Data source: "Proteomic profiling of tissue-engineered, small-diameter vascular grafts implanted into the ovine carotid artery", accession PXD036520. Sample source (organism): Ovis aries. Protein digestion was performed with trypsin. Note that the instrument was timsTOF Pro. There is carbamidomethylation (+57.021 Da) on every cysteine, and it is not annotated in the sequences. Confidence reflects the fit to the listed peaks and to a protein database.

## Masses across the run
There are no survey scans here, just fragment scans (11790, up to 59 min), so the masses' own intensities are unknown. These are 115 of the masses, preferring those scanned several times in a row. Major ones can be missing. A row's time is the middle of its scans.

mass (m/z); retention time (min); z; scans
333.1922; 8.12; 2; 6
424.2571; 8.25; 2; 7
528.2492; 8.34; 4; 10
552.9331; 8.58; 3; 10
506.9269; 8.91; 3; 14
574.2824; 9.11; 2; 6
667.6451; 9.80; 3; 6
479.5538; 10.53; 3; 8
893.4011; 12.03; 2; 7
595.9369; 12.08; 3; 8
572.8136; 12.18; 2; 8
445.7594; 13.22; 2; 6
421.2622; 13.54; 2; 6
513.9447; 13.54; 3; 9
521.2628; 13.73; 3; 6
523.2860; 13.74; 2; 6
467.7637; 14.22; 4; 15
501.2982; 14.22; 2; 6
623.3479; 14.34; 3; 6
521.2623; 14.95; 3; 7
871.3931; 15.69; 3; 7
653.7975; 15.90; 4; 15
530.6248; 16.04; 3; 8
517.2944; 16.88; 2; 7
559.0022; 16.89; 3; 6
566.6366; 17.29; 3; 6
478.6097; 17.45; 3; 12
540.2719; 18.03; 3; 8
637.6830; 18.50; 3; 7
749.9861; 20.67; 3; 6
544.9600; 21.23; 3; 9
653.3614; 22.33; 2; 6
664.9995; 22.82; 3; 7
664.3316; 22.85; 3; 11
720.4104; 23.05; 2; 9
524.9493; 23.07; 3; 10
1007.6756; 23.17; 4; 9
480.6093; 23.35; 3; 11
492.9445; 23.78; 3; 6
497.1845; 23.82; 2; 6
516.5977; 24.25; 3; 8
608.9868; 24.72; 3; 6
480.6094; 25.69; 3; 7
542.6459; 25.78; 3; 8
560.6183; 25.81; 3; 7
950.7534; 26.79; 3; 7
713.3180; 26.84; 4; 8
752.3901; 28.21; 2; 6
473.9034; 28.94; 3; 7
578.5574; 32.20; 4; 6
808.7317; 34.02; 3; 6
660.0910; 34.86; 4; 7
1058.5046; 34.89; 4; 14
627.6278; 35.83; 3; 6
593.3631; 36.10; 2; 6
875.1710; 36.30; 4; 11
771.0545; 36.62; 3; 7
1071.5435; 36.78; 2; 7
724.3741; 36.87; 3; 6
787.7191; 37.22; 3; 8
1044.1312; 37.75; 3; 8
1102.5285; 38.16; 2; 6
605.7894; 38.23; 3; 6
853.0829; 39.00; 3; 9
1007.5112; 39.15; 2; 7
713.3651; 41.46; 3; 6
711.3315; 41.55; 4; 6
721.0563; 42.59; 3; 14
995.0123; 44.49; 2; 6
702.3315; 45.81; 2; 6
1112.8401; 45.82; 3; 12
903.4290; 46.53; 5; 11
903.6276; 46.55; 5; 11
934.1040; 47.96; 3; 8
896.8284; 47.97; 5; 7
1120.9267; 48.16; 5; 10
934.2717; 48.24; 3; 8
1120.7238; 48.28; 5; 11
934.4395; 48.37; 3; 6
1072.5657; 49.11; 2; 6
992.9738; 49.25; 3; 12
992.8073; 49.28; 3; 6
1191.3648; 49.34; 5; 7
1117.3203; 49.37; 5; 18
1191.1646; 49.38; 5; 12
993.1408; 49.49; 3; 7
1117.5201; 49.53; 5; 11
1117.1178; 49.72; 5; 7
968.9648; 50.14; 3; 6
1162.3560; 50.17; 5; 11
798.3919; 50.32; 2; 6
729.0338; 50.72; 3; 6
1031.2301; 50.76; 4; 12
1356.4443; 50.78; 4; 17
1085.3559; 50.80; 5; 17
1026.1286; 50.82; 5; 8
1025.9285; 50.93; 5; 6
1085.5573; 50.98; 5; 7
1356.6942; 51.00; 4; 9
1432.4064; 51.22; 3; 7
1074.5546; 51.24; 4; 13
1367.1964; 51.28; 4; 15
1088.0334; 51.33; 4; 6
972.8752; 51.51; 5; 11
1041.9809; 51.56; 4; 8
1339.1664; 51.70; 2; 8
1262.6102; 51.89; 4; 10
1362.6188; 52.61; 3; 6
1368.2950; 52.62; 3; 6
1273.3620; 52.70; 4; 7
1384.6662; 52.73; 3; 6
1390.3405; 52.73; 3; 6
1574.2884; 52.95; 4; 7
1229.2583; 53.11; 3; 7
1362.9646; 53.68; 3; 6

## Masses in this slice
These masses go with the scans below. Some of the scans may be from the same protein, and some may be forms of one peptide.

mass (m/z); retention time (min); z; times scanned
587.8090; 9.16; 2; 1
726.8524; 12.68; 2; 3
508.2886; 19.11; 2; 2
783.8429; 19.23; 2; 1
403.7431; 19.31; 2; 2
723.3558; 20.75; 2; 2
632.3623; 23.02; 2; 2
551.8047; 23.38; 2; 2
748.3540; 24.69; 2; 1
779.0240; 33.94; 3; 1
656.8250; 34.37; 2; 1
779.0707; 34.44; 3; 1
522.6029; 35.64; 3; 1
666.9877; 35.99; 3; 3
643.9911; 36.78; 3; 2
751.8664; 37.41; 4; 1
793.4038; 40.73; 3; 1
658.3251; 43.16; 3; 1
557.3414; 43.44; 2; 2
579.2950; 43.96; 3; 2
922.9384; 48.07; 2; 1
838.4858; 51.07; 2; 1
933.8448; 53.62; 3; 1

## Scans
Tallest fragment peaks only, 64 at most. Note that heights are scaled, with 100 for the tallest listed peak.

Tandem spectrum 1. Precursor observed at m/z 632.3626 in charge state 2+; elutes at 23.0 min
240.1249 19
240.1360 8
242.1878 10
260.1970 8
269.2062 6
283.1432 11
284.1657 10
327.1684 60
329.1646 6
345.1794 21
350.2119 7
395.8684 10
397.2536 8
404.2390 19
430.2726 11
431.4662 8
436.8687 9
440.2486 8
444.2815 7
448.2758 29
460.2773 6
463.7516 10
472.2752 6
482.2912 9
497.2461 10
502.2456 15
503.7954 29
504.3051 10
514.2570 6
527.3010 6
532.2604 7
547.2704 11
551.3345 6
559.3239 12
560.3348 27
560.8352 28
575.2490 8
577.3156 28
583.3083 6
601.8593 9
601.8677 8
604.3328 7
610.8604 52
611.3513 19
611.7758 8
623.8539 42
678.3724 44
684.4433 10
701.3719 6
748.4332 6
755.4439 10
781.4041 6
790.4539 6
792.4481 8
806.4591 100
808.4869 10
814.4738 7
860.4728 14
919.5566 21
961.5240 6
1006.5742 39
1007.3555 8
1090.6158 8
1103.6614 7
Annotation: 806.4591 y7, 327.1684 b3-H2O, 678.3724 y6, 623.8539 precursor-NH3++, 1006.5742 y9, 448.2758 y4, 503.7954 y9++, 560.8352 y10++ isotope, 577.3156 y5, 560.3348 y10++, 345.1794 b3, 919.5566 y8, 430.2726 y4-H2O, 242.1878 y2-H2O, 440.2486 b4-H2O, 240.1360 b2-H2O, 260.1970 y2, 460.2773 y8++, 551.3345 y10-H2O++, 472.2752 int(IKTE)
Peptide: (carb)-TLSIKTESTLK (prob. 0.90)

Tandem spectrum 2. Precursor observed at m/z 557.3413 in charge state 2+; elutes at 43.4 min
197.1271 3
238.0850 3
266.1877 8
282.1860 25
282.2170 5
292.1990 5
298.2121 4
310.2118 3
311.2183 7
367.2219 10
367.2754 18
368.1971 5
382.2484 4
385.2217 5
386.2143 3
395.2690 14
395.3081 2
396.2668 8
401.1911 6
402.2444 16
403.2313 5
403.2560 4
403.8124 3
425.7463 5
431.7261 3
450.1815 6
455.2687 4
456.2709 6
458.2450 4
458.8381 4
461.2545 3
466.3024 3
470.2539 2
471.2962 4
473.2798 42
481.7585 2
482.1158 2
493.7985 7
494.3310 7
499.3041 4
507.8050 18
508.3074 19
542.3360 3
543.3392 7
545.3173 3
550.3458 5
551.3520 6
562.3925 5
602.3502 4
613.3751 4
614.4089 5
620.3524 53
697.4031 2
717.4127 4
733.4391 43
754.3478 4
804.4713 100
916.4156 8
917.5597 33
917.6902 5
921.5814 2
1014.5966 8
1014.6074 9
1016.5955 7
Annotation: 804.4713 y7, 620.3524 y5, 733.4391 y6, 473.2798 y4, 917.5597 y8, 508.3074 y9++ isotope, 507.8050 y9++, 402.2444 y3, 367.2219 y6++, 1014.6074 y9, 494.3310 b5, 403.2313 int(ALFA), 292.1990 b3-H2O, 282.2170 a3, 385.2217 y3-NH3, 298.2121 int(LAL), 455.2687 y4-H2O, 499.3041 y9-NH3++, 310.2118 b3, 197.1271 b2, 542.3360 int(PLALF)
Peptide: VPLALFALNR (prob. 0.99)

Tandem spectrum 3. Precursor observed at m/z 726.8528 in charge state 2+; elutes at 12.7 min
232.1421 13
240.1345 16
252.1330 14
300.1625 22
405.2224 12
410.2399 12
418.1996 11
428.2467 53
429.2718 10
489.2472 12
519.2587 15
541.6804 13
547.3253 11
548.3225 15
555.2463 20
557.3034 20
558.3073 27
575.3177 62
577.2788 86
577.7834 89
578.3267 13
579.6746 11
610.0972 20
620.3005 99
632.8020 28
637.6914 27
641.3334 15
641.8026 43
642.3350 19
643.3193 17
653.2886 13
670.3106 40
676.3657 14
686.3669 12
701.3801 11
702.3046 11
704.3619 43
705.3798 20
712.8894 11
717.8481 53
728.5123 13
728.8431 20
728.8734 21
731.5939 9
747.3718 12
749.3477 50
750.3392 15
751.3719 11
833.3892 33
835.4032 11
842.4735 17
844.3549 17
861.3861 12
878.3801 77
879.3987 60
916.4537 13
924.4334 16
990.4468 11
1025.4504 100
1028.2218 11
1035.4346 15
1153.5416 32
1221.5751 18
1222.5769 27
Annotation: 1025.4504 y9, 620.3005 y6, 577.7834 y10++ isotope, 577.2788 y10++, 878.3801 y8, 575.3177 b5, 428.2467 b4, 717.8481 precursor-H2O++, 749.3477 y7, 704.3619 b6, 641.8026 y11++, 670.3106 y12++, 833.3892 b7, 1153.5416 y10, 632.8020 y11-H2O++, 1222.5769 b11 isotope, 557.3034 b5-H2O, 1221.5751 b11, 519.2587 y5, 676.3657 a6, 232.1421 y2, 916.4537 b8-H2O, 410.2399 b4-H2O, 418.1996 y4, 547.3253 a5
Peptide: LGEKFEETTADGR (prob. 0.99)

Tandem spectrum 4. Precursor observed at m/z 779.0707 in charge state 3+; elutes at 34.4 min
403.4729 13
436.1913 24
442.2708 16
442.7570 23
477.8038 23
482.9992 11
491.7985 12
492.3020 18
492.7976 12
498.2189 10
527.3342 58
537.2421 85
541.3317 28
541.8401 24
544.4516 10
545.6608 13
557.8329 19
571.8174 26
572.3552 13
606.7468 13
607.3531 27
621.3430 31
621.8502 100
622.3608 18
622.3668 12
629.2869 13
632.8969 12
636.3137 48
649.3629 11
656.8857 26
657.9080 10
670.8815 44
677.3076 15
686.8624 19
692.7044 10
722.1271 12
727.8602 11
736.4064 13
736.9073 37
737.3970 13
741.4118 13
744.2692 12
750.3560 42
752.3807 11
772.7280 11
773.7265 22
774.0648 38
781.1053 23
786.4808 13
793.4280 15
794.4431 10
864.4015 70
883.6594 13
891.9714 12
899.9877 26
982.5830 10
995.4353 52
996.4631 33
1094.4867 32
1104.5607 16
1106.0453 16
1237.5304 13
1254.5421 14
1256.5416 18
Annotation: 537.2421 y4, 864.4015 y7, 995.4353 y8, 636.3137 y5, 670.8815 b12++, 750.3560 y6, 1094.4867 y9, 621.3430 b11++, 541.3317 b10++, 899.9877 b16++, 436.1913 y3, 442.2708 b8++, 677.3076 y11++, 793.4280 b14++, 1254.5421 y10, 736.4064 b13++, 1237.5304 y10-NH3, 491.7985 b9++, 498.2189 y8++, 982.5830 b9
Peptide: KLEDGKLVVVCVMNNVTCTR (prob. 0.99)

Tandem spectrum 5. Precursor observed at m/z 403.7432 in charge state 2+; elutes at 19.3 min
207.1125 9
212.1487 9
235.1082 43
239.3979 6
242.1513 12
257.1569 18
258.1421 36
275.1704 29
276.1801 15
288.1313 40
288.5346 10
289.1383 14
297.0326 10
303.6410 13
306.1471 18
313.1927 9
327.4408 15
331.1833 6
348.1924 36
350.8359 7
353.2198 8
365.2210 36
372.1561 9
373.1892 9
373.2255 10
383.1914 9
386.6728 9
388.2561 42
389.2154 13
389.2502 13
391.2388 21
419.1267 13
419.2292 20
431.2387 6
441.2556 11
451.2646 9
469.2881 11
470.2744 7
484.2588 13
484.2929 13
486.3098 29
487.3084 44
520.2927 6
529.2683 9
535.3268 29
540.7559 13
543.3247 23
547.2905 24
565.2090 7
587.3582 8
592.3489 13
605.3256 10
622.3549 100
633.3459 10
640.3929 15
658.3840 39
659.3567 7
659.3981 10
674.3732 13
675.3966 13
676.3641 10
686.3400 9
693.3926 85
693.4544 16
Annotation: 622.3549 y5, 693.3926 y6, 388.2561 y3, 258.1421 y2-NH3, 348.1924 int(SFL), 535.3268 y4, 275.1704 y2, 419.2292 b4, 306.1471 int(ASF), 389.2154 int(FLQ), 605.3256 y5-NH3, 676.3641 y6-NH3
Peptide: IASFLQK (prob. 0.98)

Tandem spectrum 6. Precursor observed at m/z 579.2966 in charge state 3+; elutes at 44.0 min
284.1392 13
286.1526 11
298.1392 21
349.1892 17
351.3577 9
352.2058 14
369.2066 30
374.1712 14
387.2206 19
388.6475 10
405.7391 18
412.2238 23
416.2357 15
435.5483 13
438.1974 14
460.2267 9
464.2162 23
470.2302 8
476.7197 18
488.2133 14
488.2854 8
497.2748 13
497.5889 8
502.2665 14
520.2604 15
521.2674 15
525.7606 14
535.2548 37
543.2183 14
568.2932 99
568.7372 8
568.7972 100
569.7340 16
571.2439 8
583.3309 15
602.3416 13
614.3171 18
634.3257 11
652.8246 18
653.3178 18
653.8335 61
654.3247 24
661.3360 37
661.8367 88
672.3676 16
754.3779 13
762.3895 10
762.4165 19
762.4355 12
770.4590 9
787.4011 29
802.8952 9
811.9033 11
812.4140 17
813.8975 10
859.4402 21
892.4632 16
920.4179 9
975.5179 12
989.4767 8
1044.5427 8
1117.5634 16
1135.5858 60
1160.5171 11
Annotation: 568.7972 y10++ isotope, 568.2932 y10++, 1135.5858 y10, 535.2548 y5, 661.3360 y11++, 464.2162 y4, 298.1392 b3-H2O, 762.4165 y7, 652.8246 y11-NH3++, 349.1892 y3, 672.3676 int(PFEKVA), 1117.5634 y10-H2O, 502.2665 int(PFEK), 374.1712 int(PFE), 488.2133 int(DSVW), 754.3779 y13++, 811.9033 y14++, 634.3257 y6, 802.8952 y14-H2O++
Peptide: IDSVWPFEKVADAMK (prob. 0.99)

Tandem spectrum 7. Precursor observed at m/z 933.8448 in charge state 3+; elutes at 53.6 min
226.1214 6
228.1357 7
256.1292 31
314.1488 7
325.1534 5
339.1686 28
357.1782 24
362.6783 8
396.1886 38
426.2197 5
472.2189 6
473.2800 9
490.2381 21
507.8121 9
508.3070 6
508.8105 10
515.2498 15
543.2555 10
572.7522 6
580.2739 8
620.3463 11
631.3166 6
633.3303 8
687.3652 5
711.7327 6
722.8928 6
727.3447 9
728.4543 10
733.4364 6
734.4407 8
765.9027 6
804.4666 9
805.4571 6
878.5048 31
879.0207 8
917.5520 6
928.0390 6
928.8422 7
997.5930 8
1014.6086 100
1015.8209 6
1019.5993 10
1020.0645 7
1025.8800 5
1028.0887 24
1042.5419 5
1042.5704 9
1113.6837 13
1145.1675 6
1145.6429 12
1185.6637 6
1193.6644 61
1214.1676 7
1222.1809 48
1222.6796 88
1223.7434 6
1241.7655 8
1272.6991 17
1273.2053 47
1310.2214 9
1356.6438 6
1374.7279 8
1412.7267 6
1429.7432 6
Relative to scan 2, this peptide measures about 1685.84 Da heavier. Recurring here: scan 2's y4, y5, y6, y7, y8, y9 and y9++.
Annotation: 1014.6086 y9, 1222.6796 y22++ isotope, 1193.6644 y21++, 1222.1809 y22++, 1273.2053 y23++ isotope, 396.1886 b5-H2O, 256.1292 b3, 878.5048 y16++, 339.1686 b4-H2O, 357.1782 b4, 1028.0887 y18++, 1272.6991 y23++, 1113.6837 y10, 620.3463 y5, 728.4543 y13++, 727.3447 b8-H2O, 473.2800 y4, 507.8121 y9++, 804.4666 y7, 580.2739 b7-H2O, 997.5930 y9-NH3, 1241.7655 y11, 228.1357 a3, 733.4364 y6, 917.5520 y8
Peptide: (ac)-AAATGPSFWLGNETLKVPLALFALNR (prob. 0.99)

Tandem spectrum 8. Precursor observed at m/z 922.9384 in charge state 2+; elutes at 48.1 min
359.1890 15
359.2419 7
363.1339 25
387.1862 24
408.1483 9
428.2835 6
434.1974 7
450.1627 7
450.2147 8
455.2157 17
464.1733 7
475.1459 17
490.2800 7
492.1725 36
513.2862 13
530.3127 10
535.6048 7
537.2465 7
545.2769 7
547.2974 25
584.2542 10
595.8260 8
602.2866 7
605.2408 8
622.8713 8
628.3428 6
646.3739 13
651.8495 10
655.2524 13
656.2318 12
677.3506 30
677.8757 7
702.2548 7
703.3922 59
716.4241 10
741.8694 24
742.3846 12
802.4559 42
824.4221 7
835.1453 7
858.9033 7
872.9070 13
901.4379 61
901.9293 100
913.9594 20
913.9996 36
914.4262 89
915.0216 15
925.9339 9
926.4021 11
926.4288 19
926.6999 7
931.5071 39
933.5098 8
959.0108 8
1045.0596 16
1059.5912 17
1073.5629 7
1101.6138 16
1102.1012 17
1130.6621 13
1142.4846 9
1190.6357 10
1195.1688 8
Annotation: 914.4262 precursor-NH3++, 703.3922 y7, 802.4559 y8, 931.5071 y9, 492.1725 b4, 677.3506 y12++, 547.2974 y5, 363.1339 b3, 741.8694 y13++, 1059.5912 y10, 646.3739 y6, 872.9070 y15++, 1190.6357 y11, 530.3127 y10++, 1142.4846 b9, 595.8260 y11++, 490.2800 y4, 359.2419 y3
Peptide: (carb)-GFDEYMKEVGVGMALR (prob. 0.90)

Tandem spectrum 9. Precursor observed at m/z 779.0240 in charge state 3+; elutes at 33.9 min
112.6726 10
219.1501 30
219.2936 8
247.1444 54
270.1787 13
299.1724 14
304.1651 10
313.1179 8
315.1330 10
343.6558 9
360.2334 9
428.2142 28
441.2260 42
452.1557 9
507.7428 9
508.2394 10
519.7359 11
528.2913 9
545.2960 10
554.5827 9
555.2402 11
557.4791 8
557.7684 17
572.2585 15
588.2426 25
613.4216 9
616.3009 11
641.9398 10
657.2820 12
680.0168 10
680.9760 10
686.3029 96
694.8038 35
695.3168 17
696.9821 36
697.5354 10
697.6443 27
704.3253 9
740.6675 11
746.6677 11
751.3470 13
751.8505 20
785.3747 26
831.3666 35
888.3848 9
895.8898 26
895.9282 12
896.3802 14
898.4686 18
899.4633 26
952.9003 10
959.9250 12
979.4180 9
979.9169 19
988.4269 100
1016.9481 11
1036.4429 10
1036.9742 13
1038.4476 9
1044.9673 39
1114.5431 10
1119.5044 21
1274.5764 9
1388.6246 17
Annotation: 988.4269 y17++, 686.3029 y5, 247.1444 b2, 441.2260 y3, 1044.9673 y18++, 696.9821 y18+++, 831.3666 y14++, 694.8038 y12++, 219.1501 a2, 428.2142 int(IGQE), 895.8898 y15++, 785.3747 y6, 751.8505 y13++ isotope, 979.9169 y17-NH3++, 898.4686 y7, 557.7684 y9++, 1388.6246 y12, 572.2585 y4, 299.1724 int(IGQ), 751.3470 y13++, 657.2820 y11-H2O++, 959.9250 y16++, 555.2402 y4-NH3, 304.1651 y2, 1036.4429 y18-NH3++, 315.1330 int(GQE), 1114.5431 y9, 979.4180 y17-H2O++, 360.2334 b3, 1274.5764 y10, 343.6558 y5++, 528.2913 b5-NH3
Peptide: VFIGQECIGGCTDLVNMHER (prob. 0.99)

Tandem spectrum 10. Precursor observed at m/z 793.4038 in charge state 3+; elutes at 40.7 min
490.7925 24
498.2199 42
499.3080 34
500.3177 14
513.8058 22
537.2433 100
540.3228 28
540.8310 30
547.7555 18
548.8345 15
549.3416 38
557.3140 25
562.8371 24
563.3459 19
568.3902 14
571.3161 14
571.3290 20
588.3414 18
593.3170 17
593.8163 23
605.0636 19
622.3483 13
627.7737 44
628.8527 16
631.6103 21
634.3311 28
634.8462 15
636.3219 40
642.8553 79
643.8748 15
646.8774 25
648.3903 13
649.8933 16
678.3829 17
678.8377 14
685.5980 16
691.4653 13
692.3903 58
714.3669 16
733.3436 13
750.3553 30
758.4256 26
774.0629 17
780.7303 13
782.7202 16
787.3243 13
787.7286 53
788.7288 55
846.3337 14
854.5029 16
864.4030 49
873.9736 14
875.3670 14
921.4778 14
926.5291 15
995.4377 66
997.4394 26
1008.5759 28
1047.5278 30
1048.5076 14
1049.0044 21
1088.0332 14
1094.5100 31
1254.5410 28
Against scan 4, the neutral mass is about 43.00 Da heavier. Recurring here: scan 4's y4, y5, y6, y7, y8, y8++, y9 and y10. Moved by the same mass, divided by the ion's charge: scan 4's b10++ to 562.8371, b11++ to 642.8553, b12++ to 692.3903, b16++ to 921.4778.
Annotation: 537.2433 y4, 642.8553 b11++, 995.4377 y8, 692.3903 b12++, 787.7286 precursor-NH3+++, 864.4030 y7, 627.7737 y10++, 498.2199 y8++, 636.3219 y5, 1094.5100 y9, 750.3553 y6, 1047.5278 y18++, 1008.5759 b9-NH3, 634.3311 b11-NH3++, 1254.5410 y10, 562.8371 b10++, 547.7555 y9++, 714.3669 b6, 926.5291 b8, 921.4778 b16++, 733.3436 y6-NH3
Peptide: (carb)-KLEDGKLVVVCVMNNVTCTR (prob. 0.60) / K(carb)LEDGKLVVVCVMNNVTCTR (prob. 0.15)
Localization is not certain.

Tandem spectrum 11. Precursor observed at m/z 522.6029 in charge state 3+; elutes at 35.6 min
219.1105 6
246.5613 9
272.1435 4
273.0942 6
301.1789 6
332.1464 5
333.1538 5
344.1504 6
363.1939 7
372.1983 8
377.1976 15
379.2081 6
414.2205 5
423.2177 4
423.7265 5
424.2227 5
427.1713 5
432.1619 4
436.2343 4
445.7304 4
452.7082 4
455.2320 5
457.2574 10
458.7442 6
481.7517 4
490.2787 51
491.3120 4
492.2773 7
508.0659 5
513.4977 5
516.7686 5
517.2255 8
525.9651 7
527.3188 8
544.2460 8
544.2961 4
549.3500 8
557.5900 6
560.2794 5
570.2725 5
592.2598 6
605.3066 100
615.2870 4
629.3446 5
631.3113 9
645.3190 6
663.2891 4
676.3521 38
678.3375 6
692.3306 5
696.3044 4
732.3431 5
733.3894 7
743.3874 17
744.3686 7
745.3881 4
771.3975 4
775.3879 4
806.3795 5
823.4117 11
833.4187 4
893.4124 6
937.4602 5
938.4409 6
Annotation: 605.3066 y5, 490.2787 y4, 676.3521 y6, 743.3874 b7, 377.1976 y3, 823.4117 y7, 372.1983 b7++, 363.1939 b7-H2O++, 333.1538 int(NFA), 516.7686 y9-H2O++, 937.4602 y8, 629.3446 b6, 806.3795 y7-NH3, 445.7304 b8++
Peptide: VKACGLNFADLMAR (prob. 0.90)

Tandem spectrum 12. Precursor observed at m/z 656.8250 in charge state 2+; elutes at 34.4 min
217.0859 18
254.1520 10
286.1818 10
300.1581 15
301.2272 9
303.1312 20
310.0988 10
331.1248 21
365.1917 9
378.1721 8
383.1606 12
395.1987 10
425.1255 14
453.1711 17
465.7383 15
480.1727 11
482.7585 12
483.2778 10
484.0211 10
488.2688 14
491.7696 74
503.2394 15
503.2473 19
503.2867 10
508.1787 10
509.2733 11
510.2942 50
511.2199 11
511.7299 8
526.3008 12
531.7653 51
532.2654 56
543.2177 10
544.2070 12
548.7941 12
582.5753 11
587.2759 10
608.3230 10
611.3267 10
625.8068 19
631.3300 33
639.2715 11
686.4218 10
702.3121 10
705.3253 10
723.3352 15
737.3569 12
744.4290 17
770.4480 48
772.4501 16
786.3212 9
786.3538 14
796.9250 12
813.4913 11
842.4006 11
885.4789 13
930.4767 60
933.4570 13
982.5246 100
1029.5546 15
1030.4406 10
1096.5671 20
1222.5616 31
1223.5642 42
Annotation: 982.5246 y8, 491.7696 y8++, 510.2942 y4, 770.4480 y6, 331.1248 b3, 1096.5671 y9, 303.1312 a3, 217.0859 b2, 723.3352 int(PDIFYS), 885.4789 y7, 548.7941 y9++, 482.7585 y8-H2O++, 639.2715 b6-NH3, 786.3212 b7-NH3
Peptide: TDNPDIFYSLK (prob. 0.99)

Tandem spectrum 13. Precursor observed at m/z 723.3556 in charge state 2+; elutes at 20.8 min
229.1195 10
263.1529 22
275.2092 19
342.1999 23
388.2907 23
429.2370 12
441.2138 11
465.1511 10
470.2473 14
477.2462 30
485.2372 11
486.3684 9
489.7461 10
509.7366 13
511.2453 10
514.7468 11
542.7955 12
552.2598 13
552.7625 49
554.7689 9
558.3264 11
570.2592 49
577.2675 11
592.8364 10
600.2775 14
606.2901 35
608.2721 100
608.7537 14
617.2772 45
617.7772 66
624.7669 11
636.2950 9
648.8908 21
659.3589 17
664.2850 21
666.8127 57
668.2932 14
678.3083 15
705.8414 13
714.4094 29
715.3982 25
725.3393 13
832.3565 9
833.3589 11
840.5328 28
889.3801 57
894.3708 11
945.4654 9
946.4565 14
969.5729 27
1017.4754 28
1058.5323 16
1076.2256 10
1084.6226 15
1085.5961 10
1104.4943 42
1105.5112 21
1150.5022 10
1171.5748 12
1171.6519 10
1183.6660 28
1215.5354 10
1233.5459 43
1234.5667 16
Annotation: 608.2721 y10-H2O++, 617.7772 y10++ isotope, 666.8127 y11++, 889.3801 y7, 552.7625 y9++, 570.2592 y4, 617.2772 y10++, 1233.5459 y10, 1104.4943 y9, 1017.4754 y8, 342.1999 b3, 608.7537 y10-NH3++, 429.2370 b4, 441.2138 y3, 1215.5354 y10-H2O, 229.1195 int(VE), 832.3565 y6
Peptide: LVESKGFDEYMK (prob. 0.99)

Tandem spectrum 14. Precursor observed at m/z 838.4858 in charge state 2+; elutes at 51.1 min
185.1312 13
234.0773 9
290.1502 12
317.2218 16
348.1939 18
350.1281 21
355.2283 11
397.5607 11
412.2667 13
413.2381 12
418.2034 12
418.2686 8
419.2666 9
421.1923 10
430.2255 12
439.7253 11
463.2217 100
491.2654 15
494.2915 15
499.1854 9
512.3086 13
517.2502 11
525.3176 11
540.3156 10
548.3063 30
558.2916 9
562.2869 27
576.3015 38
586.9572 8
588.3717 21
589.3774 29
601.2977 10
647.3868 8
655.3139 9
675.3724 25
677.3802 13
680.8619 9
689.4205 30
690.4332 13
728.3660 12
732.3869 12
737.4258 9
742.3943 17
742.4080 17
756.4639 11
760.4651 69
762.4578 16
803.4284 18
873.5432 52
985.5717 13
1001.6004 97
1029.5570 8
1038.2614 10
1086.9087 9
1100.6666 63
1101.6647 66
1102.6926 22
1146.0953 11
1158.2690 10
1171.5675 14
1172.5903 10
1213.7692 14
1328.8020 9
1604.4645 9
Annotation: 463.2217 b4, 1001.6004 y10, 760.4651 y8, 1101.6647 y11 isotope, 1100.6666 y11, 873.5432 y9, 576.3015 b5, 689.4205 y7, 548.3063 a5, 675.3724 b6, 588.3717 y6, 348.1939 b3, 803.4284 b7, 317.2218 y3, 1213.7692 y12, 185.1312 b2, 1328.8020 y13, 558.2916 b5-H2O, 737.4258 y14-H2O++, 418.2686 y4
Peptide: LAYDIVQLATGLTGIK (prob. 0.99)

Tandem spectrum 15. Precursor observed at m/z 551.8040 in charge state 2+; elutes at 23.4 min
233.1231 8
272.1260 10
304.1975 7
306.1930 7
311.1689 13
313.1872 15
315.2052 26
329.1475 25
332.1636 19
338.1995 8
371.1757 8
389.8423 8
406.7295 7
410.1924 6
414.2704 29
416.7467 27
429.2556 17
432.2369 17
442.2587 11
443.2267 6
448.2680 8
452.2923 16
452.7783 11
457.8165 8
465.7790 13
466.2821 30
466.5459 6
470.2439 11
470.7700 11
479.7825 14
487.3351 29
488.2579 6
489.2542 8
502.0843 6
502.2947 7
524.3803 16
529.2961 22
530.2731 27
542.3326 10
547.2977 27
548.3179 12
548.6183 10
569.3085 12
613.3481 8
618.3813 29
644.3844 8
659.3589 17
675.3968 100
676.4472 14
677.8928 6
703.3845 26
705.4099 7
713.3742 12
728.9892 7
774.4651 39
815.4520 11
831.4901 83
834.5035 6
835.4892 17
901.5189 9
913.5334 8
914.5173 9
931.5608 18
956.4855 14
Annotation: 675.3968 y6, 831.4901 y8, 774.4651 y7, 487.3351 y4, 618.3813 y5, 329.1475 b3, 313.1872 int(VGVG), 956.4855 b9, 465.7790 y9++, 470.2439 b9-NH3++, 272.1260 b2, 338.1995 y6++, 913.5334 y9-NH3
Peptide: (carb)-EVGVGMALRK (prob. 0.90)

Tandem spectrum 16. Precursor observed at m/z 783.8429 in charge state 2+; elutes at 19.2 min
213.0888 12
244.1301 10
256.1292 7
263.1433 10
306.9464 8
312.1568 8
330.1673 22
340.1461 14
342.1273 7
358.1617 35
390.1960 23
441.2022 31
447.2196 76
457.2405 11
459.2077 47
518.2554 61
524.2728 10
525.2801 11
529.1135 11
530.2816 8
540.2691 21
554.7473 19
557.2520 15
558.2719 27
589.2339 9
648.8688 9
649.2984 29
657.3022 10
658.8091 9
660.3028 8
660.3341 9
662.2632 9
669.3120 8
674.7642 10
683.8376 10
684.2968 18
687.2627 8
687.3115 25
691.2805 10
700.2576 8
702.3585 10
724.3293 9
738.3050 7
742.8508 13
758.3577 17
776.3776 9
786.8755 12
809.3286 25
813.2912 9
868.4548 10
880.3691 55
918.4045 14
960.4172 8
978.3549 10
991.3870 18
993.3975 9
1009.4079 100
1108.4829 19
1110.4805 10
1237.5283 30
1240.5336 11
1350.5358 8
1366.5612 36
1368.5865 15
Annotation: 1009.4079 y9, 447.2196 y4, 518.2554 y5, 880.3691 y8, 459.2077 b4, 1366.5612 y12, 358.1617 int(VEE), 441.2022 b4-H2O, 1237.5283 y11, 649.2984 y6, 558.2719 b5, 687.3115 b6, 809.3286 y7, 390.1960 y3, 330.1673 b3, 540.2691 b5-H2O, 554.7473 y10++, 1108.4829 y10, 991.3870 y9-H2O, 758.3577 b7, 918.4045 b8, 244.1301 y2-H2O, 669.3120 b6-H2O, 530.2816 a5, 312.1568 b3-H2O
Peptide: TVEEVEACMAGQDK (prob. 0.99)

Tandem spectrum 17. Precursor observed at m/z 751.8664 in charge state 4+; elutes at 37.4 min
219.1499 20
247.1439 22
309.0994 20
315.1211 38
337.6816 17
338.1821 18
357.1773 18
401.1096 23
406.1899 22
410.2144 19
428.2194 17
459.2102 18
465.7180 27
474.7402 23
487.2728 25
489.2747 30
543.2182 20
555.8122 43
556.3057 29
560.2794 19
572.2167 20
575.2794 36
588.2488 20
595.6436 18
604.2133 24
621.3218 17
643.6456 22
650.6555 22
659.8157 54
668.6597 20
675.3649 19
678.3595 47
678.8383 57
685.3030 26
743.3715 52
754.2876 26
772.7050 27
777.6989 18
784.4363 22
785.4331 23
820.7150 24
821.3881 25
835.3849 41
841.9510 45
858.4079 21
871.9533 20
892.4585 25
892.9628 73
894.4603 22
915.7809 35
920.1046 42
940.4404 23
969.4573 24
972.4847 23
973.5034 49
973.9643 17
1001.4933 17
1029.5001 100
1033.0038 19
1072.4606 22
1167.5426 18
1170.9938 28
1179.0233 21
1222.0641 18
Against scan 9, this peptide measures about 669.39 Da heavier. Recurring here: scan 9's b2. Shifted by that mass, divided by the ion's charge: scan 9's y5++ to 678.3595 (y11++ here), y9++ to 892.4585 (y15++ here), y12++ to 1029.5001 (y18++ here), y18+++ to 920.1046 (y24+++ here).
Annotation: 1029.5001 y18++, 678.3595 y11++, 841.9510 y14++, 555.8122 y9++, 920.1046 y24+++, 892.4585 y15++, 487.2728 y8++, 820.7150 y21+++, 972.4847 y16++, 247.1439 b2, 784.4363 y13++, 1072.4606 b19-NH3++, 1179.0233 b21-NH3++, 219.1499 a2, 1222.0641 y21-NH3++, 777.6989 y20+++, 621.3218 y10++
Peptide: VFIGQECIGGCTDLVNMHERGELLTR (prob. 0.90)

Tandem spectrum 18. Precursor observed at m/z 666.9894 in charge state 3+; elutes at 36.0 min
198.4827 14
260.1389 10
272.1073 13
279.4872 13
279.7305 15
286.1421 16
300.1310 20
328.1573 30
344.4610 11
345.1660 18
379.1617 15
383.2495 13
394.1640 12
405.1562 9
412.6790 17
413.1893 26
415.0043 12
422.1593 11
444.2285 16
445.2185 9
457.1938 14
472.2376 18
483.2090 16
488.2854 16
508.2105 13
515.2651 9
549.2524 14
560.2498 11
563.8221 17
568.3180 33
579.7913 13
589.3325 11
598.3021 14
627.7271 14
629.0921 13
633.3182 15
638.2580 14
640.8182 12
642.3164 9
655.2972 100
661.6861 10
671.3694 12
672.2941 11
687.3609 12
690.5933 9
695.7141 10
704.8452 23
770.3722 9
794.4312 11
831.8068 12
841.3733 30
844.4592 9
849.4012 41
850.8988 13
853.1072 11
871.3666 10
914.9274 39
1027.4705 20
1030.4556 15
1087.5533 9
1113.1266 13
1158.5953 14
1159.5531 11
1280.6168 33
Annotation: 655.2972 y5, 849.4012 y14++, 914.9274 y15++, 1280.6168 y10, 328.1573 y5++, 841.3733 y6, 704.8452 y11++, 1027.4705 y7, 472.2376 int(VWW), 412.6790 y6-NH3++, 1158.5953 b11, 579.7913 b11++, 770.3722 y12++
Peptide: AVMSAMKPGVWWPDMHR (prob. 0.99)

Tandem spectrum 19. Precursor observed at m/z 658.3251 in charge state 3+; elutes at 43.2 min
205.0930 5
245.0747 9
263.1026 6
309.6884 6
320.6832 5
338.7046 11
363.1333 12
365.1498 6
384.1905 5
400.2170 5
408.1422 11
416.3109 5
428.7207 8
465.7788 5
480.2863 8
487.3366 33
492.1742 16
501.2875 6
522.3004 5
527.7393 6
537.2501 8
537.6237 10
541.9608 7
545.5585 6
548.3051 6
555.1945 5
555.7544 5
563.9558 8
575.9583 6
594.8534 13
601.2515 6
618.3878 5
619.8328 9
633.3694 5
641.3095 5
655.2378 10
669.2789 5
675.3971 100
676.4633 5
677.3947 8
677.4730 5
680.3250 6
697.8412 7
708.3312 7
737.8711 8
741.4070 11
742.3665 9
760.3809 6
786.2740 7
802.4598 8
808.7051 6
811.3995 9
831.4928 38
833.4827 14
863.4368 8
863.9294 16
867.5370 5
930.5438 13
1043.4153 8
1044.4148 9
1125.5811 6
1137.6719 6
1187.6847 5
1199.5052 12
Compared with scan 8, this peptide measures about 128.09 Da heavier. Shared peaks include that scan's b3 and b4. Moved by the same mass: scan 8's y3 to 487.3366 (y4 here), y5 to 675.3971 (y6 here), y7 to 831.4928 (y8 here), y8 to 930.5438 (y9 here), y10 to 1187.6847 (y11 here).
Annotation: 675.3971 y6, 831.4928 y8, 487.3366 y4, 492.1742 b4, 930.5438 y9, 1199.5052 b10, 363.1333 b3, 408.1422 int(DEY), 741.4070 y13++, 655.2378 b5, 1044.4148 b8 isotope, 245.0747 int(DE), 1043.4153 b8, 863.4368 y15++, 786.2740 b6, 575.9583 y15+++, 263.1026 int(FD), 309.6884 y5++, 1187.6847 y11, 618.3878 y5, 465.7788 y9++
Peptide: (carb)-GFDEYMKEVGVGMALRK (prob. 0.85)

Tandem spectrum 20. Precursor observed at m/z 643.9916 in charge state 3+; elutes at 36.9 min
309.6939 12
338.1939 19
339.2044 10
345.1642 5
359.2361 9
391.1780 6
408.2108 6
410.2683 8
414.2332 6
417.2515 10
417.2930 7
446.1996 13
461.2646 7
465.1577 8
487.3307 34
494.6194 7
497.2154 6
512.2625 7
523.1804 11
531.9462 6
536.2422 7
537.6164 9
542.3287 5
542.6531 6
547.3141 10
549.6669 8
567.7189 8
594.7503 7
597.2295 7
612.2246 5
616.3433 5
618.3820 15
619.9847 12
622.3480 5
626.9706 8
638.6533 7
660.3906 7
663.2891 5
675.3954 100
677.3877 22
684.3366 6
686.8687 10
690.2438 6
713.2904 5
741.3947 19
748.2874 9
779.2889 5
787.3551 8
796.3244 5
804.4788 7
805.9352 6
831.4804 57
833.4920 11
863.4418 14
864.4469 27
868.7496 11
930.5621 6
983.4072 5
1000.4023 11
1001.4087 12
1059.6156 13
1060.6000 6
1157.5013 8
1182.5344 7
Relative to scan 19, this peptide measures about 43.00 Da lighter. Shared peaks include scan 19's y4, y5, y5++, y6, y8, y9, y13++ and y15++. Shifted by that mass: that scan's b5 to 612.2246, b8 to 1000.4023.
Annotation: 675.3954 y6, 831.4804 y8, 487.3307 y4, 741.3947 y13++, 618.3820 y5, 863.4418 y15++, 1059.6156 y10, 309.6939 y5++, 1001.4087 b8 isotope, 1000.4023 b8, 537.6164 y14+++, 414.2332 int(KEVG), 930.5621 y9, 805.9352 y14++, 612.2246 b5
Peptide: GFDEYMKEVGVGMALRK (prob. 0.99)

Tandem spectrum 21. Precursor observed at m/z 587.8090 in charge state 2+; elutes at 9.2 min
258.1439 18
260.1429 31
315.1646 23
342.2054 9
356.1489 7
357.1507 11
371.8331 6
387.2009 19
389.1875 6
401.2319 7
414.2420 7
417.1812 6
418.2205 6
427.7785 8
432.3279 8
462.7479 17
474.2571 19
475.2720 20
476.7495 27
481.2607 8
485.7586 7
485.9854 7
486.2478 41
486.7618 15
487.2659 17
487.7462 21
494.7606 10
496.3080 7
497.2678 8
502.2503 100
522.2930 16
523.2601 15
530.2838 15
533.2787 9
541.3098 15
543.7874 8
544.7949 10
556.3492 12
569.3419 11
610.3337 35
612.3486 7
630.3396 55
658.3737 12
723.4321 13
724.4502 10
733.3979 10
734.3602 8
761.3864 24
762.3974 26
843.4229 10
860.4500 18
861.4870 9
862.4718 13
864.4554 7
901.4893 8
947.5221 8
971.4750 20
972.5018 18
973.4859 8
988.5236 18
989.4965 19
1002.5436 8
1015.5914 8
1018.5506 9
Annotation: 502.2503 y4, 630.3396 y5, 486.2478 y8-NH3++, 761.3864 y6, 315.1646 b3, 971.4750 y8-NH3, 988.5236 y8, 258.1439 y2-H2O, 860.4500 y7, 487.2659 int(QVMK), 494.7606 y8++, 843.4229 y7-NH3, 485.7586 y8-H2O++, 414.2420 b4
Peptide: SVQVMKPEEK (prob. 0.99)

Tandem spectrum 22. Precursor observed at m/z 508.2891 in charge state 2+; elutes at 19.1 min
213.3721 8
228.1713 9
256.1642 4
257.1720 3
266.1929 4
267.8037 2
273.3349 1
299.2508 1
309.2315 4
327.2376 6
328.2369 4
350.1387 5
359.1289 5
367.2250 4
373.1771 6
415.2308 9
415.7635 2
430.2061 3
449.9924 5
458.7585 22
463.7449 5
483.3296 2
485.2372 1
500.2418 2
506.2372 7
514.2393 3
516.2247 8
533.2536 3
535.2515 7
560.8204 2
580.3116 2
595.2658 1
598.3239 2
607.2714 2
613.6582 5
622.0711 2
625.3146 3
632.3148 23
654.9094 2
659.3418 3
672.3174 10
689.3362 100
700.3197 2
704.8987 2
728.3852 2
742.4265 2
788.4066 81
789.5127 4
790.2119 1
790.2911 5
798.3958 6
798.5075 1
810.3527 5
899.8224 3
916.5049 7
Annotation: 689.3362 y7, 788.4066 y8, 632.3148 y6, 458.7585 y9++, 672.3174 y7-NH3, 228.1713 b2, 516.2247 y5-NH3, 916.5049 y9, 327.2376 b3, 309.2315 b3-H2O, 256.1642 int(VGV), 533.2536 y5, 483.3296 b5
Peptide: VKVGVN(-nh3)GFGR (prob. 0.70)

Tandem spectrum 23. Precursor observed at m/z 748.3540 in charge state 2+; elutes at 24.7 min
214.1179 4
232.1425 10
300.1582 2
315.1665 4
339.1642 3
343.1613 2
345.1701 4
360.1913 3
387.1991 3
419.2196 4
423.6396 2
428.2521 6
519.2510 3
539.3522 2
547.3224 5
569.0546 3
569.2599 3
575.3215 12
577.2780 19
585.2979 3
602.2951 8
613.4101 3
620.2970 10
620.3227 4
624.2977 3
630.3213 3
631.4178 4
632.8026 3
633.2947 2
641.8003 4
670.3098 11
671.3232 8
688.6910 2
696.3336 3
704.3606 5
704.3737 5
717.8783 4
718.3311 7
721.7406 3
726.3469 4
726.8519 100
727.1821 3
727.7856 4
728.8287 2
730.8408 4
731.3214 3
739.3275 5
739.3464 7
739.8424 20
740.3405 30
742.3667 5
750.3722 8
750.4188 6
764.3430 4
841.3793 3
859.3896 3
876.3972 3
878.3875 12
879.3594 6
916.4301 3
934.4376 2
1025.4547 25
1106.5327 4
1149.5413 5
Compared with scan 3, the neutral mass is about 43.00 Da heavier. Recurring here: scan 3's y2, y5, y6, y8, y9, y10++, y11++ and y12++.
Annotation: 740.3405 precursor-NH3++ isotope, 1025.4547 y9, 739.8424 precursor-NH3++, 577.2780 y10++, 878.3875 y8, 670.3098 y12++, 232.1425 y2, 620.2970 y6, 602.2951 y6-H2O, 739.3464 precursor-H2O++, 1149.5413 b10, 214.1179 b2, 641.8003 y11++, 315.1665 a3, 519.2510 y5, 632.8026 y11-H2O++, 859.3896 b7-NH3, 343.1613 b3, 633.2947 y11-NH3++
Peptide: (carb)-LGEKFEETTADGR (prob. 0.85)

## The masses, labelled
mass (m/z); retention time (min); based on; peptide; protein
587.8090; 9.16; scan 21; SVQVMKPEEK; Thiol proteinase inhibitor (A0A6P3E6V8)
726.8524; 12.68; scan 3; LGEKFEETTADGR; FABP5
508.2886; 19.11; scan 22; VKVGVN(-nh3)GFGR (uncertain); Glyceraldehyde-3-phosphate dehydrogenase (A0A6P9FRF8), if the peptide is right
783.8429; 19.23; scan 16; TVEEVEACMAGQDK; PEPD
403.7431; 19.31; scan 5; IASFLQK; Thiol proteinase inhibitor (A0A6P3E6V8)
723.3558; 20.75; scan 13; LVESKGFDEYMK; FABP5
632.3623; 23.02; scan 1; (carb)-TLSIKTESTLK; FABP5
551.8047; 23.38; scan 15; (carb)-EVGVGMALRK; FABP5
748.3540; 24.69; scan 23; (carb)-LGEKFEETTADGR; FABP5
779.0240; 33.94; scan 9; VFIGQECIGGCTDLVNMHER; Glutaredoxin-1 (A0A836A4I8)
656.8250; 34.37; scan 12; TDNPDIFYSLK; Thiol proteinase inhibitor (A0A6P3E6V8)
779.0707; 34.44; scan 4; KLEDGKLVVVCVMNNVTCTR; FABP5
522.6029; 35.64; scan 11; VKACGLNFADLMAR; Synaptic vesicle membrane protein VAT-1 homolog (A0A6P7EIR5)
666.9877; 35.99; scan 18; AVMSAMKPGVWWPDMHR; PEPD
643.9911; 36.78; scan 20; GFDEYMKEVGVGMALRK; FABP5
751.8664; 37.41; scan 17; VFIGQECIGGCTDLVNMHERGELLTR; Glutaredoxin-1 (A0A836A4I8)
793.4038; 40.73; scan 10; (carb)-KLEDGKLVVVCVMNNVTCTR (uncertain); FABP5, if the peptide is right
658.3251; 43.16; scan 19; (carb)-GFDEYMKEVGVGMALRK; FABP5
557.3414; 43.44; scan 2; VPLALFALNR; PEPD
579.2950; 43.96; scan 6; IDSVWPFEKVADAMK; Synaptic vesicle membrane protein VAT-1 homolog (A0A6P7EIR5)
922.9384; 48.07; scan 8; (carb)-GFDEYMKEVGVGMALR; FABP5
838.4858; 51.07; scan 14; LAYDIVQLATGLTGIK; Heat shock 70 kDa protein 4 (A0A6P3E5W0)
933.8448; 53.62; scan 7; (ac)-AAATGPSFWLGNETLKVPLALFALNR; PEPD

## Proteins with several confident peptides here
- Scans 1, 3, 4, 8, 13, 15, 19, 20 and 23: 7 peptides of Fatty acid binding protein 5 (FABP5, A0AC11D781). These scans cover residues 13-34, 51-61, 69-81 and 110-129 of its 135 residues. Scan 10 may belong here too.
- Scans 2, 7, 16 and 18: 4 peptides of Peptidase D (PEPD, A0AC11ERD9). These scans cover residues 2-27, 315-331 and 548-561 of its 570 residues.
- Scans 5, 12 and 21: 3 peptides of Thiol proteinase inhibitor (JEQ12_001510, A0A6P3E6V8). These scans cover residues 64-74, 240-246 and 389-398 of its 436 residues.
- Scans 6 and 11: 2 peptides of Synaptic vesicle membrane protein VAT-1 homolog (JEQ12_002706, A0A6P7EIR5). These scans cover residues 92-105 and 367-381 of its 402 residues.
- Scans 9 and 17: 2 peptides of Glutaredoxin-1 (JEQ12_017112, A0A836A4I8). These scans cover residues 102-127 of its 135 residues.